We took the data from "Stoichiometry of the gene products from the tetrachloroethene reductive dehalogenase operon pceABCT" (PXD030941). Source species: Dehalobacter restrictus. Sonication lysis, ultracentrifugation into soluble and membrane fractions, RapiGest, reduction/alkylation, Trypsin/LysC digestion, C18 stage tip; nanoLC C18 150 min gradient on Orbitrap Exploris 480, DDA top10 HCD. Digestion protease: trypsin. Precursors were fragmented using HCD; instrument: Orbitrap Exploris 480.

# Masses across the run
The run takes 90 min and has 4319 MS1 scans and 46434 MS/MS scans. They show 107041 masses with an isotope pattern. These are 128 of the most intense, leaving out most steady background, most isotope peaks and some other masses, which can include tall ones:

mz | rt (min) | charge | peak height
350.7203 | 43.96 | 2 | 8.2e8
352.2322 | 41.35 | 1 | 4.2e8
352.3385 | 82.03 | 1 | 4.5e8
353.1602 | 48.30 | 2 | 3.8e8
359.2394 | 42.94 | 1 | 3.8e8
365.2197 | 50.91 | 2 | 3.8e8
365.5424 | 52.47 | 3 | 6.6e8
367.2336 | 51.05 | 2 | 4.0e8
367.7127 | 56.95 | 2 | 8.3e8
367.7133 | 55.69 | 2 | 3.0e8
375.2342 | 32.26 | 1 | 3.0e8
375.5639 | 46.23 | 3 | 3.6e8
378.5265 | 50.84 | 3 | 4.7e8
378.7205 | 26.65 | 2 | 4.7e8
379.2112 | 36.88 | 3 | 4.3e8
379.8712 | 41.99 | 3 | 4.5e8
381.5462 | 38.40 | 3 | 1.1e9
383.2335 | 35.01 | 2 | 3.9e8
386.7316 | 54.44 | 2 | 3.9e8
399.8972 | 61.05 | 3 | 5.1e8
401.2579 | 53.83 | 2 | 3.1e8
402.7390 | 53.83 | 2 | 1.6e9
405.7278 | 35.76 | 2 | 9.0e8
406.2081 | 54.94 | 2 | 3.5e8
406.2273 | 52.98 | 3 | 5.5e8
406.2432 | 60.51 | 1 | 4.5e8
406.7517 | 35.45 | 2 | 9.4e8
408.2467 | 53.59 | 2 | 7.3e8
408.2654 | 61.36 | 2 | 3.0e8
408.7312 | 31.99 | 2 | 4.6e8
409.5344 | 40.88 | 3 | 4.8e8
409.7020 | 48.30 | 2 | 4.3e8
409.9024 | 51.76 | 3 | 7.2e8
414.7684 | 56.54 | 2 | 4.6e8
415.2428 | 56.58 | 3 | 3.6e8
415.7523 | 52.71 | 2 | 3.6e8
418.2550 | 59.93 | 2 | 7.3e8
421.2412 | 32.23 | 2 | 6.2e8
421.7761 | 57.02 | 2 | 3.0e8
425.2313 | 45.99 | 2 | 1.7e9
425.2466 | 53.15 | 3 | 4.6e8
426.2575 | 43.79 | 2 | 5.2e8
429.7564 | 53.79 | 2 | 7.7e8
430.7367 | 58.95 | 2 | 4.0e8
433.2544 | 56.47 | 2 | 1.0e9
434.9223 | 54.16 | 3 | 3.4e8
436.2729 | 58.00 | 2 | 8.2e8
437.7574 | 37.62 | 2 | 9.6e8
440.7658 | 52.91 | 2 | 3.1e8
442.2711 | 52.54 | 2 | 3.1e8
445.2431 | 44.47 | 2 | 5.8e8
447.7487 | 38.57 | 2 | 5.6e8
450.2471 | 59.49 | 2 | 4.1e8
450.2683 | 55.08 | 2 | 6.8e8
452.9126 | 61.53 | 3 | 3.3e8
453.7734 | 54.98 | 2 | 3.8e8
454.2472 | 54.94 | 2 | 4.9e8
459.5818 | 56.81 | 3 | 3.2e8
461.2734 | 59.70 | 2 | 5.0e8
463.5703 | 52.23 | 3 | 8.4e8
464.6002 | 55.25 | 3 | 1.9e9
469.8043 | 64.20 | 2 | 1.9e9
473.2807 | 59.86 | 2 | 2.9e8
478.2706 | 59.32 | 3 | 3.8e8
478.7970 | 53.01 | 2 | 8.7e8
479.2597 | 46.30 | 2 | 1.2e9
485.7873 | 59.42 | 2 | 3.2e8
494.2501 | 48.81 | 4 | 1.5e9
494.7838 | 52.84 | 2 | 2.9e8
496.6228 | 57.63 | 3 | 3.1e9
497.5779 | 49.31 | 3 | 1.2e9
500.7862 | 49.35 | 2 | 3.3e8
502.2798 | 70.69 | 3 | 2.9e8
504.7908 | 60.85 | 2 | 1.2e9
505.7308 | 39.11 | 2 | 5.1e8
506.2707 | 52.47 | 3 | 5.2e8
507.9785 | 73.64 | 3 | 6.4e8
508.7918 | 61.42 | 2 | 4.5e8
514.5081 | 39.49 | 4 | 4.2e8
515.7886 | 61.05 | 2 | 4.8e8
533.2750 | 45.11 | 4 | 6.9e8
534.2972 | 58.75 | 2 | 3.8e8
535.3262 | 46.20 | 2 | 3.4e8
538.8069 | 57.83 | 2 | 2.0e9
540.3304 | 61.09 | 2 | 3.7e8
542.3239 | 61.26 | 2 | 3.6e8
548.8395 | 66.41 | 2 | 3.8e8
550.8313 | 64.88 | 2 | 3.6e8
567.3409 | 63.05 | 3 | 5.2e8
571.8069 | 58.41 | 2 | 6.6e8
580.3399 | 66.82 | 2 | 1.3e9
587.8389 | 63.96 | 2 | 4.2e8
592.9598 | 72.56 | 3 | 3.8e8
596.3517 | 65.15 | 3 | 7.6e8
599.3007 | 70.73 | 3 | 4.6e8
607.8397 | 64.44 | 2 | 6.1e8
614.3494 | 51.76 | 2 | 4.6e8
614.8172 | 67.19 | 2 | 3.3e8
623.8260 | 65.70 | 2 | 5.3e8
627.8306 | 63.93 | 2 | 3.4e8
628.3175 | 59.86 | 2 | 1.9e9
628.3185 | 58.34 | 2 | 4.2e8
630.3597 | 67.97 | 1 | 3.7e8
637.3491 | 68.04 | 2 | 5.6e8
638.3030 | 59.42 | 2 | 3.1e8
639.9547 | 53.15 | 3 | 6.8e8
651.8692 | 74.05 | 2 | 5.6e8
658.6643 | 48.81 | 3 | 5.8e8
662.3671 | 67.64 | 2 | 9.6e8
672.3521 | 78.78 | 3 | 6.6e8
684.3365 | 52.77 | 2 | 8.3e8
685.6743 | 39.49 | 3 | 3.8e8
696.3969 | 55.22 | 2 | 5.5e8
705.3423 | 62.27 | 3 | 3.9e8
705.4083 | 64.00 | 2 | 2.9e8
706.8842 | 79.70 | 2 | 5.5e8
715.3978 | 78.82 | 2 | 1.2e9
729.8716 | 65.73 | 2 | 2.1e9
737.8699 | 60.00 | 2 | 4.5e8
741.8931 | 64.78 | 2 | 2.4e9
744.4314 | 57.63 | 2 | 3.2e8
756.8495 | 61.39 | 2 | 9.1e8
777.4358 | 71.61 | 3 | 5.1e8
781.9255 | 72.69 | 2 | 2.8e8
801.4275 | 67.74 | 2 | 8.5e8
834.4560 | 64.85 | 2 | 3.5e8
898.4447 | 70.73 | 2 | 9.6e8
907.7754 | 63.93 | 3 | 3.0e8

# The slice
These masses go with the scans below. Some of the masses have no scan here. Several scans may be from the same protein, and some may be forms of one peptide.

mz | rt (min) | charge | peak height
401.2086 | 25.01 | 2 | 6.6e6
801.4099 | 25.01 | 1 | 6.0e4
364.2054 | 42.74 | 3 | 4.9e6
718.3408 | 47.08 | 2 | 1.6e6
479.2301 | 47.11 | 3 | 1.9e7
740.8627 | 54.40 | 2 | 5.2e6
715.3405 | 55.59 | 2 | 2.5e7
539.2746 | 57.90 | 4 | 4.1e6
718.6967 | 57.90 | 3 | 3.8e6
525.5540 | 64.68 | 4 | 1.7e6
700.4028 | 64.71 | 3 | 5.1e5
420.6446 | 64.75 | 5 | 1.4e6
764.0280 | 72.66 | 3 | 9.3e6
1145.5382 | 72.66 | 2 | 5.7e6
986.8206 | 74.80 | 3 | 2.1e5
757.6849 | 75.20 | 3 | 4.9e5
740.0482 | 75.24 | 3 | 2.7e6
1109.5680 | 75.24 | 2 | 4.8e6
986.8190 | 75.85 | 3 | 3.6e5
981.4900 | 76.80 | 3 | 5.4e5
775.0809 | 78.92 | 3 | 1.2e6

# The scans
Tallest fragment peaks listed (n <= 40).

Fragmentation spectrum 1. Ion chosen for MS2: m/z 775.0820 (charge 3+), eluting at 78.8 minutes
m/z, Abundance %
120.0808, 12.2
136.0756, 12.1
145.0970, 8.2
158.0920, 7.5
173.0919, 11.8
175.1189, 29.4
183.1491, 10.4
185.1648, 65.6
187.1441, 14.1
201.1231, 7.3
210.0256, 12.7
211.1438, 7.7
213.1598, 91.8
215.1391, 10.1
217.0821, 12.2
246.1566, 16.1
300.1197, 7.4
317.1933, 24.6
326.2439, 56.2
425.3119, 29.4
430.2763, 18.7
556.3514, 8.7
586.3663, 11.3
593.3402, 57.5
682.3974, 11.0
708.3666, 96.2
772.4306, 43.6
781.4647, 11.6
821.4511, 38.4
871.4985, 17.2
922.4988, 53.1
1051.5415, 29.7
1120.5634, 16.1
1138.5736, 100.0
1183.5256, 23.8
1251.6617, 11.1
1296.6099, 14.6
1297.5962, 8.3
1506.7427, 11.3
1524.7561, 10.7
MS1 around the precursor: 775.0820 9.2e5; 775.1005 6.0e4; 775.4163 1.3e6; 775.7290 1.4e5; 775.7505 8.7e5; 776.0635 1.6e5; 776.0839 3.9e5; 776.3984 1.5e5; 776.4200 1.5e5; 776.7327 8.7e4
Annotation: y1 (175.1189) | y2 (246.1566) | y3 (317.1933) | y4 (430.2763) | y5 (593.3402) | y6 (708.3666) | y7 (821.4511) | y8 (922.4988) | y9 (1051.5415) | y10 (1138.5736) | y11 (1251.6617) | y14 (1524.7561) | b2 (213.1598) | b3 (326.2439) | b4 (425.3119) | b5 (556.3514) | y1-NH3 (158.0920) | y10-H2O (1120.5634) | y14-H2O (1506.7427) | b7-H2O (682.3974) | b8-H2O (781.4647) | a2 (185.1648) | internal TI-CO (187.1441) | internal IS (201.1231) | internal TI (215.1391) | internal DT (217.0821) | imm Y (136.0756)
Candidate peptides: {"VIIVMGSVGDTISETIDYLAAR": "99%"}

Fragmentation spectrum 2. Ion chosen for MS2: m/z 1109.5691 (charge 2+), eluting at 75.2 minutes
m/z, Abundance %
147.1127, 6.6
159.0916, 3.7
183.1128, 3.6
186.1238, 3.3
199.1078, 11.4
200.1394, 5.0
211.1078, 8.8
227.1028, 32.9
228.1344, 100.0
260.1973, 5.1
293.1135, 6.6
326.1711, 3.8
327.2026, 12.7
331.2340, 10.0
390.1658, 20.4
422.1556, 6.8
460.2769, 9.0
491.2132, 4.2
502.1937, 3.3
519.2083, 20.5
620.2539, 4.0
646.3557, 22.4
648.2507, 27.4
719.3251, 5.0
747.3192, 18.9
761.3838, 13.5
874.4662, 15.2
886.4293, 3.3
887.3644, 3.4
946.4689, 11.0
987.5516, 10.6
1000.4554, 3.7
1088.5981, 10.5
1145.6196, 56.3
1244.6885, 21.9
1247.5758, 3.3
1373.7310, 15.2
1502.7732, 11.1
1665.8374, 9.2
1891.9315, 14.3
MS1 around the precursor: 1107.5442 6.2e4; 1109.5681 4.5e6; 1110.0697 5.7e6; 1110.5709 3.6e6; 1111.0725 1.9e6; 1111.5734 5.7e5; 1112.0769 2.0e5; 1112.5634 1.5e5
Annotation: y1 (147.1127) | y2 (260.1973) | y3 (331.2340) | y4 (460.2769) | y5 (646.3557) | y6 (761.3838) | y7 (874.4662) | y8 (987.5516) | y9 (1088.5981) | y10 (1145.6196) | y11 (1244.6885) | y12 (1373.7310) | y13 (1502.7732) | y14 (1665.8374) | y16 (1891.9315) | y16^2+ (946.4689) | b2 (228.1344) | b3 (327.2026) | b2-NH3 (211.1078) | a2 (200.1394) | internal PE-CO (199.1078) | internal PE (227.1028) | internal EY (293.1135) | internal VPE (326.1711) | internal PEY (390.1658) | internal EYE (422.1556) | internal DWEA (502.1937) | internal PEYE (519.2083) | internal PEYEE (648.2507) | internal PEYEEV (747.3192) | imm W (159.0916)
Candidate peptides: {"INVPEYEEVGTLLDWEALK": "99%"}

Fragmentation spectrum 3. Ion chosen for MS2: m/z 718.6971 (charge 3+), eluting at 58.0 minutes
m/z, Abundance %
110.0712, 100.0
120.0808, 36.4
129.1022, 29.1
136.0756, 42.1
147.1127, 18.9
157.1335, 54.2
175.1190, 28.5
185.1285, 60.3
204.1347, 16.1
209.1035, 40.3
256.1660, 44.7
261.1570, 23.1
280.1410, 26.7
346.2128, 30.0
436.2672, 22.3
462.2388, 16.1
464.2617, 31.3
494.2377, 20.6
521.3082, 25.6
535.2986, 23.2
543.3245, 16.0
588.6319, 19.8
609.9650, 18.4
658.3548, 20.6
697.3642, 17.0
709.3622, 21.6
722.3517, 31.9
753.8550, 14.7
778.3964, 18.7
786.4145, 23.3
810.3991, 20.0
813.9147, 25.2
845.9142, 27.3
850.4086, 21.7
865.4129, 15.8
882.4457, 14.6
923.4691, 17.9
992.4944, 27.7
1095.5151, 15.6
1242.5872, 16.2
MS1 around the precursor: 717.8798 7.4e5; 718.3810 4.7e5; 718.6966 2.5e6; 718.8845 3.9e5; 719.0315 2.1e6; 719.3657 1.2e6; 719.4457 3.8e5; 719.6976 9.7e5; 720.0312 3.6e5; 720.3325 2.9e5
Annotation: y1 (175.1190) | y6 (722.3517) | y7 (850.4086) | y8^2+ (494.2377) | y13^2+ (753.8550) | y14^2+ (810.3991) | y15^2+ (845.9142) | b2 (185.1285) | b3 (256.1660) | b5 (464.2617) | b6 (535.2986) | y5-CH4SO (543.3245) | y6-CH4SO (658.3548) | y7-CH4SO (786.4145) | y8-CH4SO (923.4691) | y8-CH4SO^2+ (462.2388) | y10-CH4SO (1095.5151) | y11-CH4SO (1242.5872) | y14-CH4SO^2+ (778.3964) | y15-CH4SO^2+ (813.9147) | a2 (157.1335) | a5 (436.2672) | prec-CH4SO^3+ (697.3642) | internal AH (209.1035) | internal AAH (280.1410) | imm H (110.0712) | imm F (120.0808)
Candidate peptides: {"ALAAHALSIFGDHQDVM[Oxidation]SVR": "90%"}

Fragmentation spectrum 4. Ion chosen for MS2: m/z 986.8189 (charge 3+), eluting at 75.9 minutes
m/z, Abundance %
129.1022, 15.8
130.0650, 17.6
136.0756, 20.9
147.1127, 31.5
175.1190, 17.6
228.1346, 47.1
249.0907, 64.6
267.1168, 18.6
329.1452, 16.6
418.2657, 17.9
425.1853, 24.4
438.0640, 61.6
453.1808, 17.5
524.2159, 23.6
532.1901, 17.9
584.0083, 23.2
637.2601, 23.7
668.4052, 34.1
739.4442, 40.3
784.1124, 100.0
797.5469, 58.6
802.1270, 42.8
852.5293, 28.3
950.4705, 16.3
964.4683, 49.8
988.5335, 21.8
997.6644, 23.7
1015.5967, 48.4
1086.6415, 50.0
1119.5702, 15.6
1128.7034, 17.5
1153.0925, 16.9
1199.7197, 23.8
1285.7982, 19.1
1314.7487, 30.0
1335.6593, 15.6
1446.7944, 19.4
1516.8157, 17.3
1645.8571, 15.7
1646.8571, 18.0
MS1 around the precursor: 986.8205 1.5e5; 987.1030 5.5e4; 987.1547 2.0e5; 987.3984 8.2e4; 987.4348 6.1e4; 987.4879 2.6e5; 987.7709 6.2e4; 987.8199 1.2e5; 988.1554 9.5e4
Annotation: y1 (147.1127) | y4 (418.2657) | y6 (668.4052) | y7 (739.4442) | y8 (852.5293) | y9 (1015.5967) | y10 (1086.6415) | y11 (1199.7197) | y12 (1314.7487) | y14 (1516.8157) | y15 (1645.8571) | b2 (249.0907) | b4 (453.1808) | b5 (524.2159) | y1-H2O (129.1022) | a4 (425.1853) | internal QEA (329.1452) | imm Y (136.0756) | y15 isotope (1646.8571)
Candidate peptides: {"M[Oxidation]TGFAMLSSGSVQEAMDLAYIAHLSAIK": "99%"}

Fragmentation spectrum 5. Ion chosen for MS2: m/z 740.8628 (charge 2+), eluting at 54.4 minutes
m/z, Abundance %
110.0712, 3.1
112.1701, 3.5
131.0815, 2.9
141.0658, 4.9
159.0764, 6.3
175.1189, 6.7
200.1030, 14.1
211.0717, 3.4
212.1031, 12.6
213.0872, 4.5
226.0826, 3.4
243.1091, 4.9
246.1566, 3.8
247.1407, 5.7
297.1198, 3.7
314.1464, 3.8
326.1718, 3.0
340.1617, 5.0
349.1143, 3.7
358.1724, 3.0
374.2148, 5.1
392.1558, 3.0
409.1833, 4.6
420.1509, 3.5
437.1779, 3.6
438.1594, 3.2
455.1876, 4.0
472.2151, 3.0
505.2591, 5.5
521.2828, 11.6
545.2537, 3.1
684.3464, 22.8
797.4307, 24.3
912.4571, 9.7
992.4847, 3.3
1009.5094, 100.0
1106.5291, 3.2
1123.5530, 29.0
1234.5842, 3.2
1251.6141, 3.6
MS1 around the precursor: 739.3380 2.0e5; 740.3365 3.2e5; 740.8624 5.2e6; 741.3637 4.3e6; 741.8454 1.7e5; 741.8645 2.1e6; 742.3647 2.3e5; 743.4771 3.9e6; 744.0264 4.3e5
Annotation: y1 (175.1189) | y2 (246.1566) | y3 (374.2148) | y4 (521.2828) | y5 (684.3464) | y6 (797.4307) | y7 (912.4571) | y8 (1009.5094) | y8^2+ (505.2591) | y9 (1123.5530) | y10 (1251.6141) | b2 (159.0764) | b4 (358.1724) | b5 (472.2151) | y8-NH3 (992.4847) | y9-NH3 (1106.5291) | y10-NH3 (1234.5842) | b2-H2O (141.0658) | b3-H2O (212.1031) | b4-H2O (340.1617) | b5-NH3 (455.1876) | a2 (131.0815) | internal AQ (200.1030) | internal PD (213.0872) | internal QN (243.1091) | internal AQN (314.1464) | internal PDI (326.1718)
Candidate peptides: {"GTAQNPDIYFQAR": "99%"}

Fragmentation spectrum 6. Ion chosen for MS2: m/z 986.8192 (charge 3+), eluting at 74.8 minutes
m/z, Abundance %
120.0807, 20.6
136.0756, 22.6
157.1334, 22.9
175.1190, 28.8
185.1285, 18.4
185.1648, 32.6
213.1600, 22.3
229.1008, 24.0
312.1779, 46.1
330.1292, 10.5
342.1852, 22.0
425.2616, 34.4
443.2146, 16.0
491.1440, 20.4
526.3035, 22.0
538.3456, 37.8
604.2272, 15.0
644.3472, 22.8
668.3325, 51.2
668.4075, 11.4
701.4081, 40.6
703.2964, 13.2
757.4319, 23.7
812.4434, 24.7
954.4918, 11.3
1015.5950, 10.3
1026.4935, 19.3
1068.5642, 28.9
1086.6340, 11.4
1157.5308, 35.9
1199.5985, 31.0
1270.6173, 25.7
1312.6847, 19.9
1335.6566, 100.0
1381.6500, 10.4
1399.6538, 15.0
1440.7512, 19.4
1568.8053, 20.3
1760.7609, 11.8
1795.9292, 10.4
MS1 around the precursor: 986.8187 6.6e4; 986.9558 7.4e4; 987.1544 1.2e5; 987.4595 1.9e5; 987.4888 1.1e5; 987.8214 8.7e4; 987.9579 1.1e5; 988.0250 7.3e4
Annotation: y6 (668.4075) | y9 (1015.5950) | y10 (1086.6340) | imm F (120.0807) | imm Y (136.0756)
Candidate peptides: {"MTGFAM[Oxidation]LSSGSVQEAMDLAYIAHLSAIK": "30%", "MTGFAMLSSGSVQEAM[Oxidation]DLAYIAHLSAIK": "25%", "M[Oxidation]TGFAMLSSGSVQEAMDLAYIAHLSAIK": "5%"}

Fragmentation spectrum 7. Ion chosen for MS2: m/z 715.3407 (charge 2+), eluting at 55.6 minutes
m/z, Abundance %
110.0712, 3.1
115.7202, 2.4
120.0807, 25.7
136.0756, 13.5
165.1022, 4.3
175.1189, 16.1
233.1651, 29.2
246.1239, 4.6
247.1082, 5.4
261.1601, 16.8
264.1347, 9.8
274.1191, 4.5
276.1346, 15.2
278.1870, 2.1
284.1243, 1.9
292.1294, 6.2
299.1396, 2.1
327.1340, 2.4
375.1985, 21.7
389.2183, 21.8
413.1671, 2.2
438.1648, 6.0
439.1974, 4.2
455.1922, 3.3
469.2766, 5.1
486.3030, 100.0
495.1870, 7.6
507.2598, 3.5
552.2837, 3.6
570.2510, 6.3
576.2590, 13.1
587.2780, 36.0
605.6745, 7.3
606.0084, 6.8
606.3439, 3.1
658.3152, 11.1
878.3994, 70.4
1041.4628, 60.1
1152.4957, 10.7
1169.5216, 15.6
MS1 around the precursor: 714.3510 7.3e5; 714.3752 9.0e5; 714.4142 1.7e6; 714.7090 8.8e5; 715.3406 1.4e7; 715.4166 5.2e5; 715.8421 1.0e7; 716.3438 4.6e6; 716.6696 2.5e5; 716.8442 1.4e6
Annotation: y1 (175.1189) | y3 (375.1985) | y5 (587.2780) | y6 (658.3152) | y8 (878.3994) | y9 (1041.4628) | y10 (1169.5216) | b2 (261.1601) | b3 (389.2183) | b4 (552.2837) | y5-NH3 (570.2510) | y10-NH3 (1152.4957) | y10-H2O^2+ (576.2590) | a2 (233.1651) | internal QY-CO (264.1347) | internal FQ (276.1346) | internal APD (284.1243) | internal QY (292.1294) | internal YY-CO (299.1396) | internal YY (327.1340) | internal PDAE (413.1671) | internal FQY (439.1974) | internal QYY (455.1922) | imm F (120.0807) | imm Y (136.0756)
Candidate peptides: {"LFQYYGAPDAER": "99%"}

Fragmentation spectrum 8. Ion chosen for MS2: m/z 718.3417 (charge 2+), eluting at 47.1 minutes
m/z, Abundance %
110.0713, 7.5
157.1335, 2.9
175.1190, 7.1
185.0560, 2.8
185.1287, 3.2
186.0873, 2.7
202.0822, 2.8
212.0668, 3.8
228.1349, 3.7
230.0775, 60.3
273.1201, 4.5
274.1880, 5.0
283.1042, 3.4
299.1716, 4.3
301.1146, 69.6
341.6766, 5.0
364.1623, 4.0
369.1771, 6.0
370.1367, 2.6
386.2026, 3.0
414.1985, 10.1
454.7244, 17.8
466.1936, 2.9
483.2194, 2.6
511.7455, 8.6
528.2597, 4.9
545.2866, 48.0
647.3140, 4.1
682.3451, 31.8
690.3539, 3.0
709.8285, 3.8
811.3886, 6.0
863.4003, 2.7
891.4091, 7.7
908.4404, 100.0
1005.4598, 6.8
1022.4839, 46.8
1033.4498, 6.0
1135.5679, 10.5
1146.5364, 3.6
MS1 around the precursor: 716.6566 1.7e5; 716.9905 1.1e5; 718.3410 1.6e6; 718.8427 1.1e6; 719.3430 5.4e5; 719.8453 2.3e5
Annotation: y1 (175.1190) | y4 (545.2866) | y5 (682.3451) | y6 (811.3886) | y7 (908.4404) | y7^2+ (454.7244) | y8 (1022.4839) | y8^2+ (511.7455) | y9 (1135.5679) | b2 (230.0775) | b3 (301.1146) | b4 (414.1985) | y4-NH3 (528.2597) | y8-NH3 (1005.4598) | b2-H2O (212.0668) | b3-H2O (283.1042) | a2 (202.0822) | a3 (273.1201) | a4 (386.2026) | prec-NH3^2+ (709.8285) | internal AL-CO (157.1335) | internal AL (185.1287) | internal NA (186.0873) | internal LN (228.1349) | internal NAL (299.1716) | internal PEH (364.1623) | imm H (110.0713)
Candidate peptides: {"DNALNPEHPC[Carbamidomethyl]LR": "99%"}

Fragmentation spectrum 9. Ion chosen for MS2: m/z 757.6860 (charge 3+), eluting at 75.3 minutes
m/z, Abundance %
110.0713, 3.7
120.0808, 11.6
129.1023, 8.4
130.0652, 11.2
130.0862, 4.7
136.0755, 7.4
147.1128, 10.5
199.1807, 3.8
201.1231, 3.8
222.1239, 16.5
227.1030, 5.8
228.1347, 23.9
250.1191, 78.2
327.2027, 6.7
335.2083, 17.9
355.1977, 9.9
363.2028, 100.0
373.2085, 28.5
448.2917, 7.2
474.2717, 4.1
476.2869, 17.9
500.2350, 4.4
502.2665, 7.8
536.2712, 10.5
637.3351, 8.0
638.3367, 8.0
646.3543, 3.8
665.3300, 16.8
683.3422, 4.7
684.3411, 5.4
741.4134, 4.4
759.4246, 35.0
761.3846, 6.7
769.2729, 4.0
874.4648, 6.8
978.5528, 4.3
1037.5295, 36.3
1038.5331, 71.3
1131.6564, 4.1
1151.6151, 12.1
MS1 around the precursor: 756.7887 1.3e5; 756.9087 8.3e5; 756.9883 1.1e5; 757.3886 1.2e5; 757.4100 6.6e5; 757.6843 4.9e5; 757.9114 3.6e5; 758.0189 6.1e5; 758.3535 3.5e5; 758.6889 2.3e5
Annotation: y1 (147.1128) | y5 (646.3543) | y6 (761.3846) | y7 (874.4648) | b2 (228.1347) | b3 (327.2027) | b6 (769.2729) | y1-H2O (129.1023) | y1-NH3 (130.0862) | imm Y (136.0755)
Candidate peptides: {"INVPEYEEVGTLLDWEALK + an iron(III) ion in place of three protons (+52.911 Da) (site open)": "40%"}

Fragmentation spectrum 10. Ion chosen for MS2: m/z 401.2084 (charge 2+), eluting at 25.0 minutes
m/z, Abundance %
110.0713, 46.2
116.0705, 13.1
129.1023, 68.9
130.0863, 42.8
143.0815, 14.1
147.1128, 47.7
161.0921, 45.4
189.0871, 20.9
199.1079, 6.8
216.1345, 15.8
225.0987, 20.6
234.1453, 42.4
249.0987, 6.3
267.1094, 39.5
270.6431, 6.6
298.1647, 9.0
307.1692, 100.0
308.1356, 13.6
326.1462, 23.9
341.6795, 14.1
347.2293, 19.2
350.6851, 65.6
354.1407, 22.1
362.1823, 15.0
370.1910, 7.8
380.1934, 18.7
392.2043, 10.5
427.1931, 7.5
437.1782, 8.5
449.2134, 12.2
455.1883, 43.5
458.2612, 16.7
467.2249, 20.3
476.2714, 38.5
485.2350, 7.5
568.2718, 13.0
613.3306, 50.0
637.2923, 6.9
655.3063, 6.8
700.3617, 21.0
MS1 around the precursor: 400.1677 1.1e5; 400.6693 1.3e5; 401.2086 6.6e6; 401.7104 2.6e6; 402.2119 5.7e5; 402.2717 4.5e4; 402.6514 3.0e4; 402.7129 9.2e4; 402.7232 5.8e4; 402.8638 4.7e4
Annotation: y1 (147.1128) | y2 (234.1453) | y3 (347.2293) | y4 (476.2714) | y5 (613.3306) | y5^2+ (307.1692) | y6 (700.3617) | y6^2+ (350.6851) | b2 (189.0871) | b3 (326.1462) | b4 (455.1883) | b5 (568.2718) | b6 (655.3063) | y1-H2O (129.1023) | y1-NH3 (130.0863) | y2-H2O (216.1345) | y4-H2O (458.2612) | y5-H2O^2+ (298.1647) | y6-H2O^2+ (341.6795) | b3-H2O (308.1356) | b4-H2O (437.1782) | b6-H2O (637.2923) | a2 (161.0921) | a4 (427.1931) | prec-H2O^2+ (392.2043) | internal SH (225.0987) | internal HE-H2O (249.0987) | internal HE (267.1094) | internal SHE (354.1407) | internal HEI-H2O (362.1823) | internal HEI (380.1934) | internal SHEI (467.2249) | imm H (110.0713)
Candidate peptides: {"TSHEISK": "99%"}

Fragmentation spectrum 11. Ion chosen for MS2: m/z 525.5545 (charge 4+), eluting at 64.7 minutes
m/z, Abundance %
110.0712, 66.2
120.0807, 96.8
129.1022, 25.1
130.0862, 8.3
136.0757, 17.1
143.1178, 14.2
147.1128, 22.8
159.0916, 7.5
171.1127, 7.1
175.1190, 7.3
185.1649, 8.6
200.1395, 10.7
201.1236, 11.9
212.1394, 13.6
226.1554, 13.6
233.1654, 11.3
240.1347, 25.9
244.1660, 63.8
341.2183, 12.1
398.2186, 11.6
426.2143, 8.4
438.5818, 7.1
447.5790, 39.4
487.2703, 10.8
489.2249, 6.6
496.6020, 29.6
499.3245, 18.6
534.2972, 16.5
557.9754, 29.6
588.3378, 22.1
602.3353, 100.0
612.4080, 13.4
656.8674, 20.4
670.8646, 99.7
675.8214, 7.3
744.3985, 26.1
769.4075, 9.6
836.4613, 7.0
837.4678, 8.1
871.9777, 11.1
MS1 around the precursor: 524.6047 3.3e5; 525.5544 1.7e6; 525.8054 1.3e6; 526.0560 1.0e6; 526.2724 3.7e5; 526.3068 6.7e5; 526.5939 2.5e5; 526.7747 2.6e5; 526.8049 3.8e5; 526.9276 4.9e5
Annotation: y1 (147.1128) | y2 (244.1660) | y5 (499.3245) | y6 (612.4080) | b10^2+ (602.3353) | b11^2+ (670.8646) | b11^3+ (447.5790) | b12^2+ (744.3985) | b12^3+ (496.6020) | b13^3+ (534.2972) | b14^2+ (836.4613) | b14^3+ (557.9754) | b15^2+ (871.9777) | y1-H2O (129.1022) | y1-NH3 (130.0862) | y2-H2O (226.1554) | b2-NH3^2+ (120.0807) | internal HFI (398.2186) | imm H (110.0712)
Candidate peptides: {"VRLFRPFSAEHFIAALPK": "90%"}

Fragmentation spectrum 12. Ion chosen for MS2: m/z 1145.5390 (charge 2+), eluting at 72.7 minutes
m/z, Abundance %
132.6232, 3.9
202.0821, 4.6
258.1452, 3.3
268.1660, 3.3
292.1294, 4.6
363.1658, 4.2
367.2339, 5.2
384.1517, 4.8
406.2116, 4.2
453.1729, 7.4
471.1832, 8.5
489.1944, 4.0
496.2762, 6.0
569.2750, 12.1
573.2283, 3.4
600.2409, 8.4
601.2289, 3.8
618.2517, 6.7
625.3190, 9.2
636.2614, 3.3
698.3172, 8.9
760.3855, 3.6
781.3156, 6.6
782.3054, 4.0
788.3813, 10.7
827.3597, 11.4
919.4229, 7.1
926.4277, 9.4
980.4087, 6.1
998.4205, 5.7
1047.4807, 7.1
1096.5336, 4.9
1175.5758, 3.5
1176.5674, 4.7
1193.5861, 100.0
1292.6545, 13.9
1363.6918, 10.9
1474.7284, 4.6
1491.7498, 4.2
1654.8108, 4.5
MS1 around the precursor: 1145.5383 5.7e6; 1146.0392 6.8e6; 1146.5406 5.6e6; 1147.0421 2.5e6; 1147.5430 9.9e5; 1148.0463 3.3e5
Annotation: y3 (406.2116) | y4 (569.2750) | y5 (698.3172) | y6 (827.3597) | y7 (926.4277) | y9 (1096.5336) | y10 (1193.5861) | y11 (1292.6545) | y12 (1363.6918) | y13 (1491.7498) | y14 (1654.8108) | b5 (489.1944) | b6 (636.2614) | b9 (998.4205) | y2-NH3 (258.1452) | y10-H2O (1175.5758) | y10-NH3 (1176.5674) | y13-NH3 (1474.7284) | b4-H2O (384.1517) | b5-H2O (471.1832) | b6-H2O (618.2517) | b7-H2O (781.3156) | b7-NH3 (782.3054) | b9-H2O (980.4087) | internal SN (202.0821) | internal AVP (268.1660) | internal YQ (292.1294) | internal YQA (363.1658) | internal VPGI (367.2339) | internal PGIVE (496.2762) | internal PGIVEE (625.3190)
Candidate peptides: {"EASNSFYQAVPGIVEEYMQK": "99%"}

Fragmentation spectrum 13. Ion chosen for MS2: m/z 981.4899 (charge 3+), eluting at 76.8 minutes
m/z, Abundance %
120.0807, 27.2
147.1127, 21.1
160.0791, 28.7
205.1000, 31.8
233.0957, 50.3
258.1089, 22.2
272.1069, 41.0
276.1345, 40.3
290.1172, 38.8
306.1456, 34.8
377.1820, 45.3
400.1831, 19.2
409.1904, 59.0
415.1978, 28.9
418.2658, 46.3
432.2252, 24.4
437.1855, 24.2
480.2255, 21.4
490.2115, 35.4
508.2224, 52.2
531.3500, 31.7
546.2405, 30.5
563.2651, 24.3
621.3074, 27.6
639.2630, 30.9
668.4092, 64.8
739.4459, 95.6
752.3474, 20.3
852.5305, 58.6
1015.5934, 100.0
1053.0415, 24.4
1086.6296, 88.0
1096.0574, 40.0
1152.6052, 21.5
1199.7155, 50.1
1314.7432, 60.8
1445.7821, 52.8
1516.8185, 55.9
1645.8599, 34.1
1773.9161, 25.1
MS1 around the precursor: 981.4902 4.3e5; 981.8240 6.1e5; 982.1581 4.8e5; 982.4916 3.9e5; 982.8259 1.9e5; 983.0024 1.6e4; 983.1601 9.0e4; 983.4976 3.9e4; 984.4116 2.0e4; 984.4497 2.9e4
Compared with scan 4, this peptide measures about 15.99 Da lighter. Recurring here: that scan's y7, y8, y9, y10, y11, y12, y14 and y15. Shifted by that mass: scan 4's b4 to 437.1855, b5 to 508.2224.
Annotation: y1 (147.1127) | y4 (418.2658) | y5 (531.3500) | y6 (668.4092) | y7 (739.4459) | y8 (852.5305) | y9 (1015.5934) | y10 (1086.6296) | y11 (1199.7155) | y12 (1314.7432) | y13 (1445.7821) | y14 (1516.8185) | y15 (1645.8599) | y16 (1773.9161) | y21^2+ (1096.0574) | y22^2+ (1152.6052) | b2 (233.0957) | b3 (290.1172) | b4 (437.1855) | b5 (508.2224) | b6 (639.2630) | b7 (752.3474) | b3-H2O (272.1069) | b5-H2O (490.2115) | a2 (205.1000) | a4 (409.1904) | a5 (480.2255) | internal QE (258.1089) | internal GFA (276.1345) | internal TGF (306.1456) | internal TGFA (377.1820) | imm F (120.0807)
Candidate peptides: {"MTGFAMLSSGSVQEAMDLAYIAHLSAIK": "99%"}

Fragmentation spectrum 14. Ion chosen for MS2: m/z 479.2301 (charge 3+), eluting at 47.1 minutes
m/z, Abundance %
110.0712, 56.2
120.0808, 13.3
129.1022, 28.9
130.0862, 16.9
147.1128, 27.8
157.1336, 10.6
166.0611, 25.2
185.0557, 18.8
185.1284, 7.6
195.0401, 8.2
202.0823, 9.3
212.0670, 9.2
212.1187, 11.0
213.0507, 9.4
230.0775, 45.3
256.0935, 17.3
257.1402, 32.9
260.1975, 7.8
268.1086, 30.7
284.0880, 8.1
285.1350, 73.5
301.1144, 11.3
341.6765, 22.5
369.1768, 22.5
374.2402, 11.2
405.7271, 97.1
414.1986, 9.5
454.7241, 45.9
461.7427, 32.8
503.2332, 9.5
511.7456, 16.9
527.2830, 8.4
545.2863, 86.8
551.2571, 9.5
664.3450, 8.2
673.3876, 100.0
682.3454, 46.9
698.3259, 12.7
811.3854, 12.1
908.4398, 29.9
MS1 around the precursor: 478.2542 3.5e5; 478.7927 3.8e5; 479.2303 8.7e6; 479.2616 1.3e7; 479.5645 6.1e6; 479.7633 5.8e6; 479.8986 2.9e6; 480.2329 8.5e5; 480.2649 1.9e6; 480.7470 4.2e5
Same neutral mass as scan 8, at another charge and at about the same time. The peaks in common include that scan's b3, b4, y4, y5, y6, y7, y7^2+ and y8^2+.
Annotation: y4 (545.2863) | y5 (682.3454) | y5^2+ (341.6765) | y6 (811.3854) | y7 (908.4398) | y7^2+ (454.7241) | y8^2+ (511.7456) | b2 (230.0775) | b3 (301.1144) | b4 (414.1986) | y8-NH3^2+ (503.2332) | b2-H2O (212.0670) | b2-NH3 (213.0507) | b3-NH3 (284.0880) | a2 (202.0823) | internal AL-CO (157.1336) | internal AL (185.1284) | imm H (110.0712)
Candidate peptides: {"DNALNPEHPC[Carbamidomethyl]LR": "99%"}

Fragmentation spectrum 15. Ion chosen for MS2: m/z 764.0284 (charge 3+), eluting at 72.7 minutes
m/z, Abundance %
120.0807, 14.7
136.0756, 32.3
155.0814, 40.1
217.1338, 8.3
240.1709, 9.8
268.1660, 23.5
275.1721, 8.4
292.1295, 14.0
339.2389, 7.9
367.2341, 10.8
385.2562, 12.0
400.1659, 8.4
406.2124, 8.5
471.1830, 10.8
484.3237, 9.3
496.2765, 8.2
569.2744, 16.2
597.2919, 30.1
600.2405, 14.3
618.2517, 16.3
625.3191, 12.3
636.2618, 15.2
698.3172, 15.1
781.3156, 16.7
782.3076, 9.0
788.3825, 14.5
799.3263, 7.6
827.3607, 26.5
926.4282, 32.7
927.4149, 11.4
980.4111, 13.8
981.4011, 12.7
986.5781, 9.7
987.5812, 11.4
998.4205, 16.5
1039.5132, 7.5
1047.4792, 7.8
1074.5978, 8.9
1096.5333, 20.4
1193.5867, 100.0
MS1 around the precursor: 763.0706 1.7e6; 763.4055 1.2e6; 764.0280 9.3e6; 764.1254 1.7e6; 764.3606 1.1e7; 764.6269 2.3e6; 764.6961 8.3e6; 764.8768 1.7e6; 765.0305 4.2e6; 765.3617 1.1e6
Same neutral mass as scan 12, in a different charge state and at about the same time. Recurring here: scan 12's b9, y3, y4, y5, y6, y7, y9 and y10.
Annotation: y2 (275.1721) | y3 (406.2124) | y4 (569.2744) | y5 (698.3172) | y6 (827.3607) | y7 (926.4282) | y8 (1039.5132) | y9 (1096.5333) | y10 (1193.5867) | y10^2+ (597.2919) | b6 (636.2618) | b7 (799.3263) | b9 (998.4205) | b5-H2O (471.1830) | b6-H2O (618.2517) | b7-H2O (781.3156) | b9-H2O (980.4111) | b9-NH3 (981.4011) | internal PG (155.0814) | internal AVP (268.1660) | internal YQ (292.1295) | internal VPGI (367.2341) | internal PGIVE (496.2765) | internal PGIVEE (625.3191) | imm F (120.0807) | imm Y (136.0756)
Candidate peptides: {"EASNSFYQAVPGIVEEYMQK": "99%"}

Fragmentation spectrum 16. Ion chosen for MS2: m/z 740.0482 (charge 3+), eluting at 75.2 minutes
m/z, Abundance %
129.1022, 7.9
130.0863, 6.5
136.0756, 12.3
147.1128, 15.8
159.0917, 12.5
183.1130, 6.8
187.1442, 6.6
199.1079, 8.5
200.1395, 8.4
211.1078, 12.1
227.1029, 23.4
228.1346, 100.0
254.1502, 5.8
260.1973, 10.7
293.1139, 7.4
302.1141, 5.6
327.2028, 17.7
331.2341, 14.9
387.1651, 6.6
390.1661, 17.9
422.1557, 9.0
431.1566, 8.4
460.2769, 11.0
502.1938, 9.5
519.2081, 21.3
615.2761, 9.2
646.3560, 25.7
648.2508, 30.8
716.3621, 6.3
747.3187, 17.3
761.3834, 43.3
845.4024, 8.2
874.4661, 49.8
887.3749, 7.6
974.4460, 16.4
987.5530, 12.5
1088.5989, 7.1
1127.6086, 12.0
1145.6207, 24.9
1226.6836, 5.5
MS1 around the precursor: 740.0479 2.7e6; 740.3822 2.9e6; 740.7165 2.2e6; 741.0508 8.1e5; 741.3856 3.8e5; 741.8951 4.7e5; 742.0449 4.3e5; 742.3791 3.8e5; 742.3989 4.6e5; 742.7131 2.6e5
The same neutral mass as scan 2, at another charge and at about the same time. Shared peaks include scan 2's y3, y4, y5, y6, y7, y8, y9 and y10.
Annotation: y1 (147.1128) | y2 (260.1973) | y3 (331.2341) | y4 (460.2769) | y5 (646.3560) | y6 (761.3834) | y7 (874.4661) | y8 (987.5530) | y9 (1088.5989) | y10 (1145.6207) | b2 (228.1346) | b3 (327.2028) | b6 (716.3621) | b7 (845.4024) | b8 (974.4460) | y1-H2O (129.1022) | y1-NH3 (130.0863) | y10-H2O (1127.6086) | y11-H2O (1226.6836) | b2-NH3 (211.1078) | a2 (200.1395) | internal PE-CO (199.1079) | internal PE (227.1029) | internal EY (293.1139) | internal DW (302.1141) | internal WEA (387.1651) | internal PEY (390.1661) | internal EYE (422.1557) | internal DWE (431.1566) | internal DWEA (502.1938) | internal PEYE (519.2081) | internal PEYEE (648.2508) | internal PEYEEV (747.3187) | imm Y (136.0756) | imm W (159.0917)
Candidate peptides: {"INVPEYEEVGTLLDWEALK": "99%"}

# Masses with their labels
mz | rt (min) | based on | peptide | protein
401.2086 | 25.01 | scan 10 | TSHEISK | nifJ
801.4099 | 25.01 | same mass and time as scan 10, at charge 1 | TSHEISK | nifJ
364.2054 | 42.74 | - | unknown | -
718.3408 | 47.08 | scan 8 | DNALNPEHPC[Carbamidomethyl]LR | nifJ
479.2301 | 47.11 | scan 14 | DNALNPEHPC[Carbamidomethyl]LR | nifJ
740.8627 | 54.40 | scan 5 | GTAQNPDIYFQAR | nifJ
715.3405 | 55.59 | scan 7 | LFQYYGAPDAER | nifJ
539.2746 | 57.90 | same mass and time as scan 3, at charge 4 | ALAAHALSIFGDHQDVM[Oxidation]SVR | nifJ
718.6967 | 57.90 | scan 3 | ALAAHALSIFGDHQDVM[Oxidation]SVR | nifJ
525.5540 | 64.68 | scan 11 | VRLFRPFSAEHFIAALPK | nifJ
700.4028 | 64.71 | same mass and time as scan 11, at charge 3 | VRLFRPFSAEHFIAALPK | nifJ
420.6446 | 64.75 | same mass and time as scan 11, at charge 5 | VRLFRPFSAEHFIAALPK | nifJ
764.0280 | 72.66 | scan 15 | EASNSFYQAVPGIVEEYMQK | nifJ
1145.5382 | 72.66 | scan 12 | EASNSFYQAVPGIVEEYMQK | nifJ
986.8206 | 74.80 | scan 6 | MTGFAM[Oxidation]LSSGSVQEAMDLAYIAHLSAIK (only a guess) | nifJ, if the peptide is right
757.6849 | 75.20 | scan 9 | INVPEYEEVGTLLDWEALK plus an iron(III) ion in place of three protons (+52.911 Da), site not determined (only a guess) | nifJ, if the peptide is right
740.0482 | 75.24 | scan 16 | INVPEYEEVGTLLDWEALK | nifJ
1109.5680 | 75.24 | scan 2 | INVPEYEEVGTLLDWEALK | nifJ
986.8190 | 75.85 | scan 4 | M[Oxidation]TGFAMLSSGSVQEAMDLAYIAHLSAIK | nifJ
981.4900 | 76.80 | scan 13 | MTGFAMLSSGSVQEAMDLAYIAHLSAIK | nifJ
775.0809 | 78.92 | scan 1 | VIIVMGSVGDTISETIDYLAAR | nifJ

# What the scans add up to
- Scans 1, 2, 3, 4, 5, 7, 8, 10, 11, 12, 13, 14, 15 and 16: 10 peptides of Pyruvate:ferredoxin oxidoreductase (nifJ, A0A857DFJ8). These scans cover residues 114-161, 175-200, 204-248, 259-292 and 301-318 of its 1178 residues. Scans 6 and 9 may belong here too.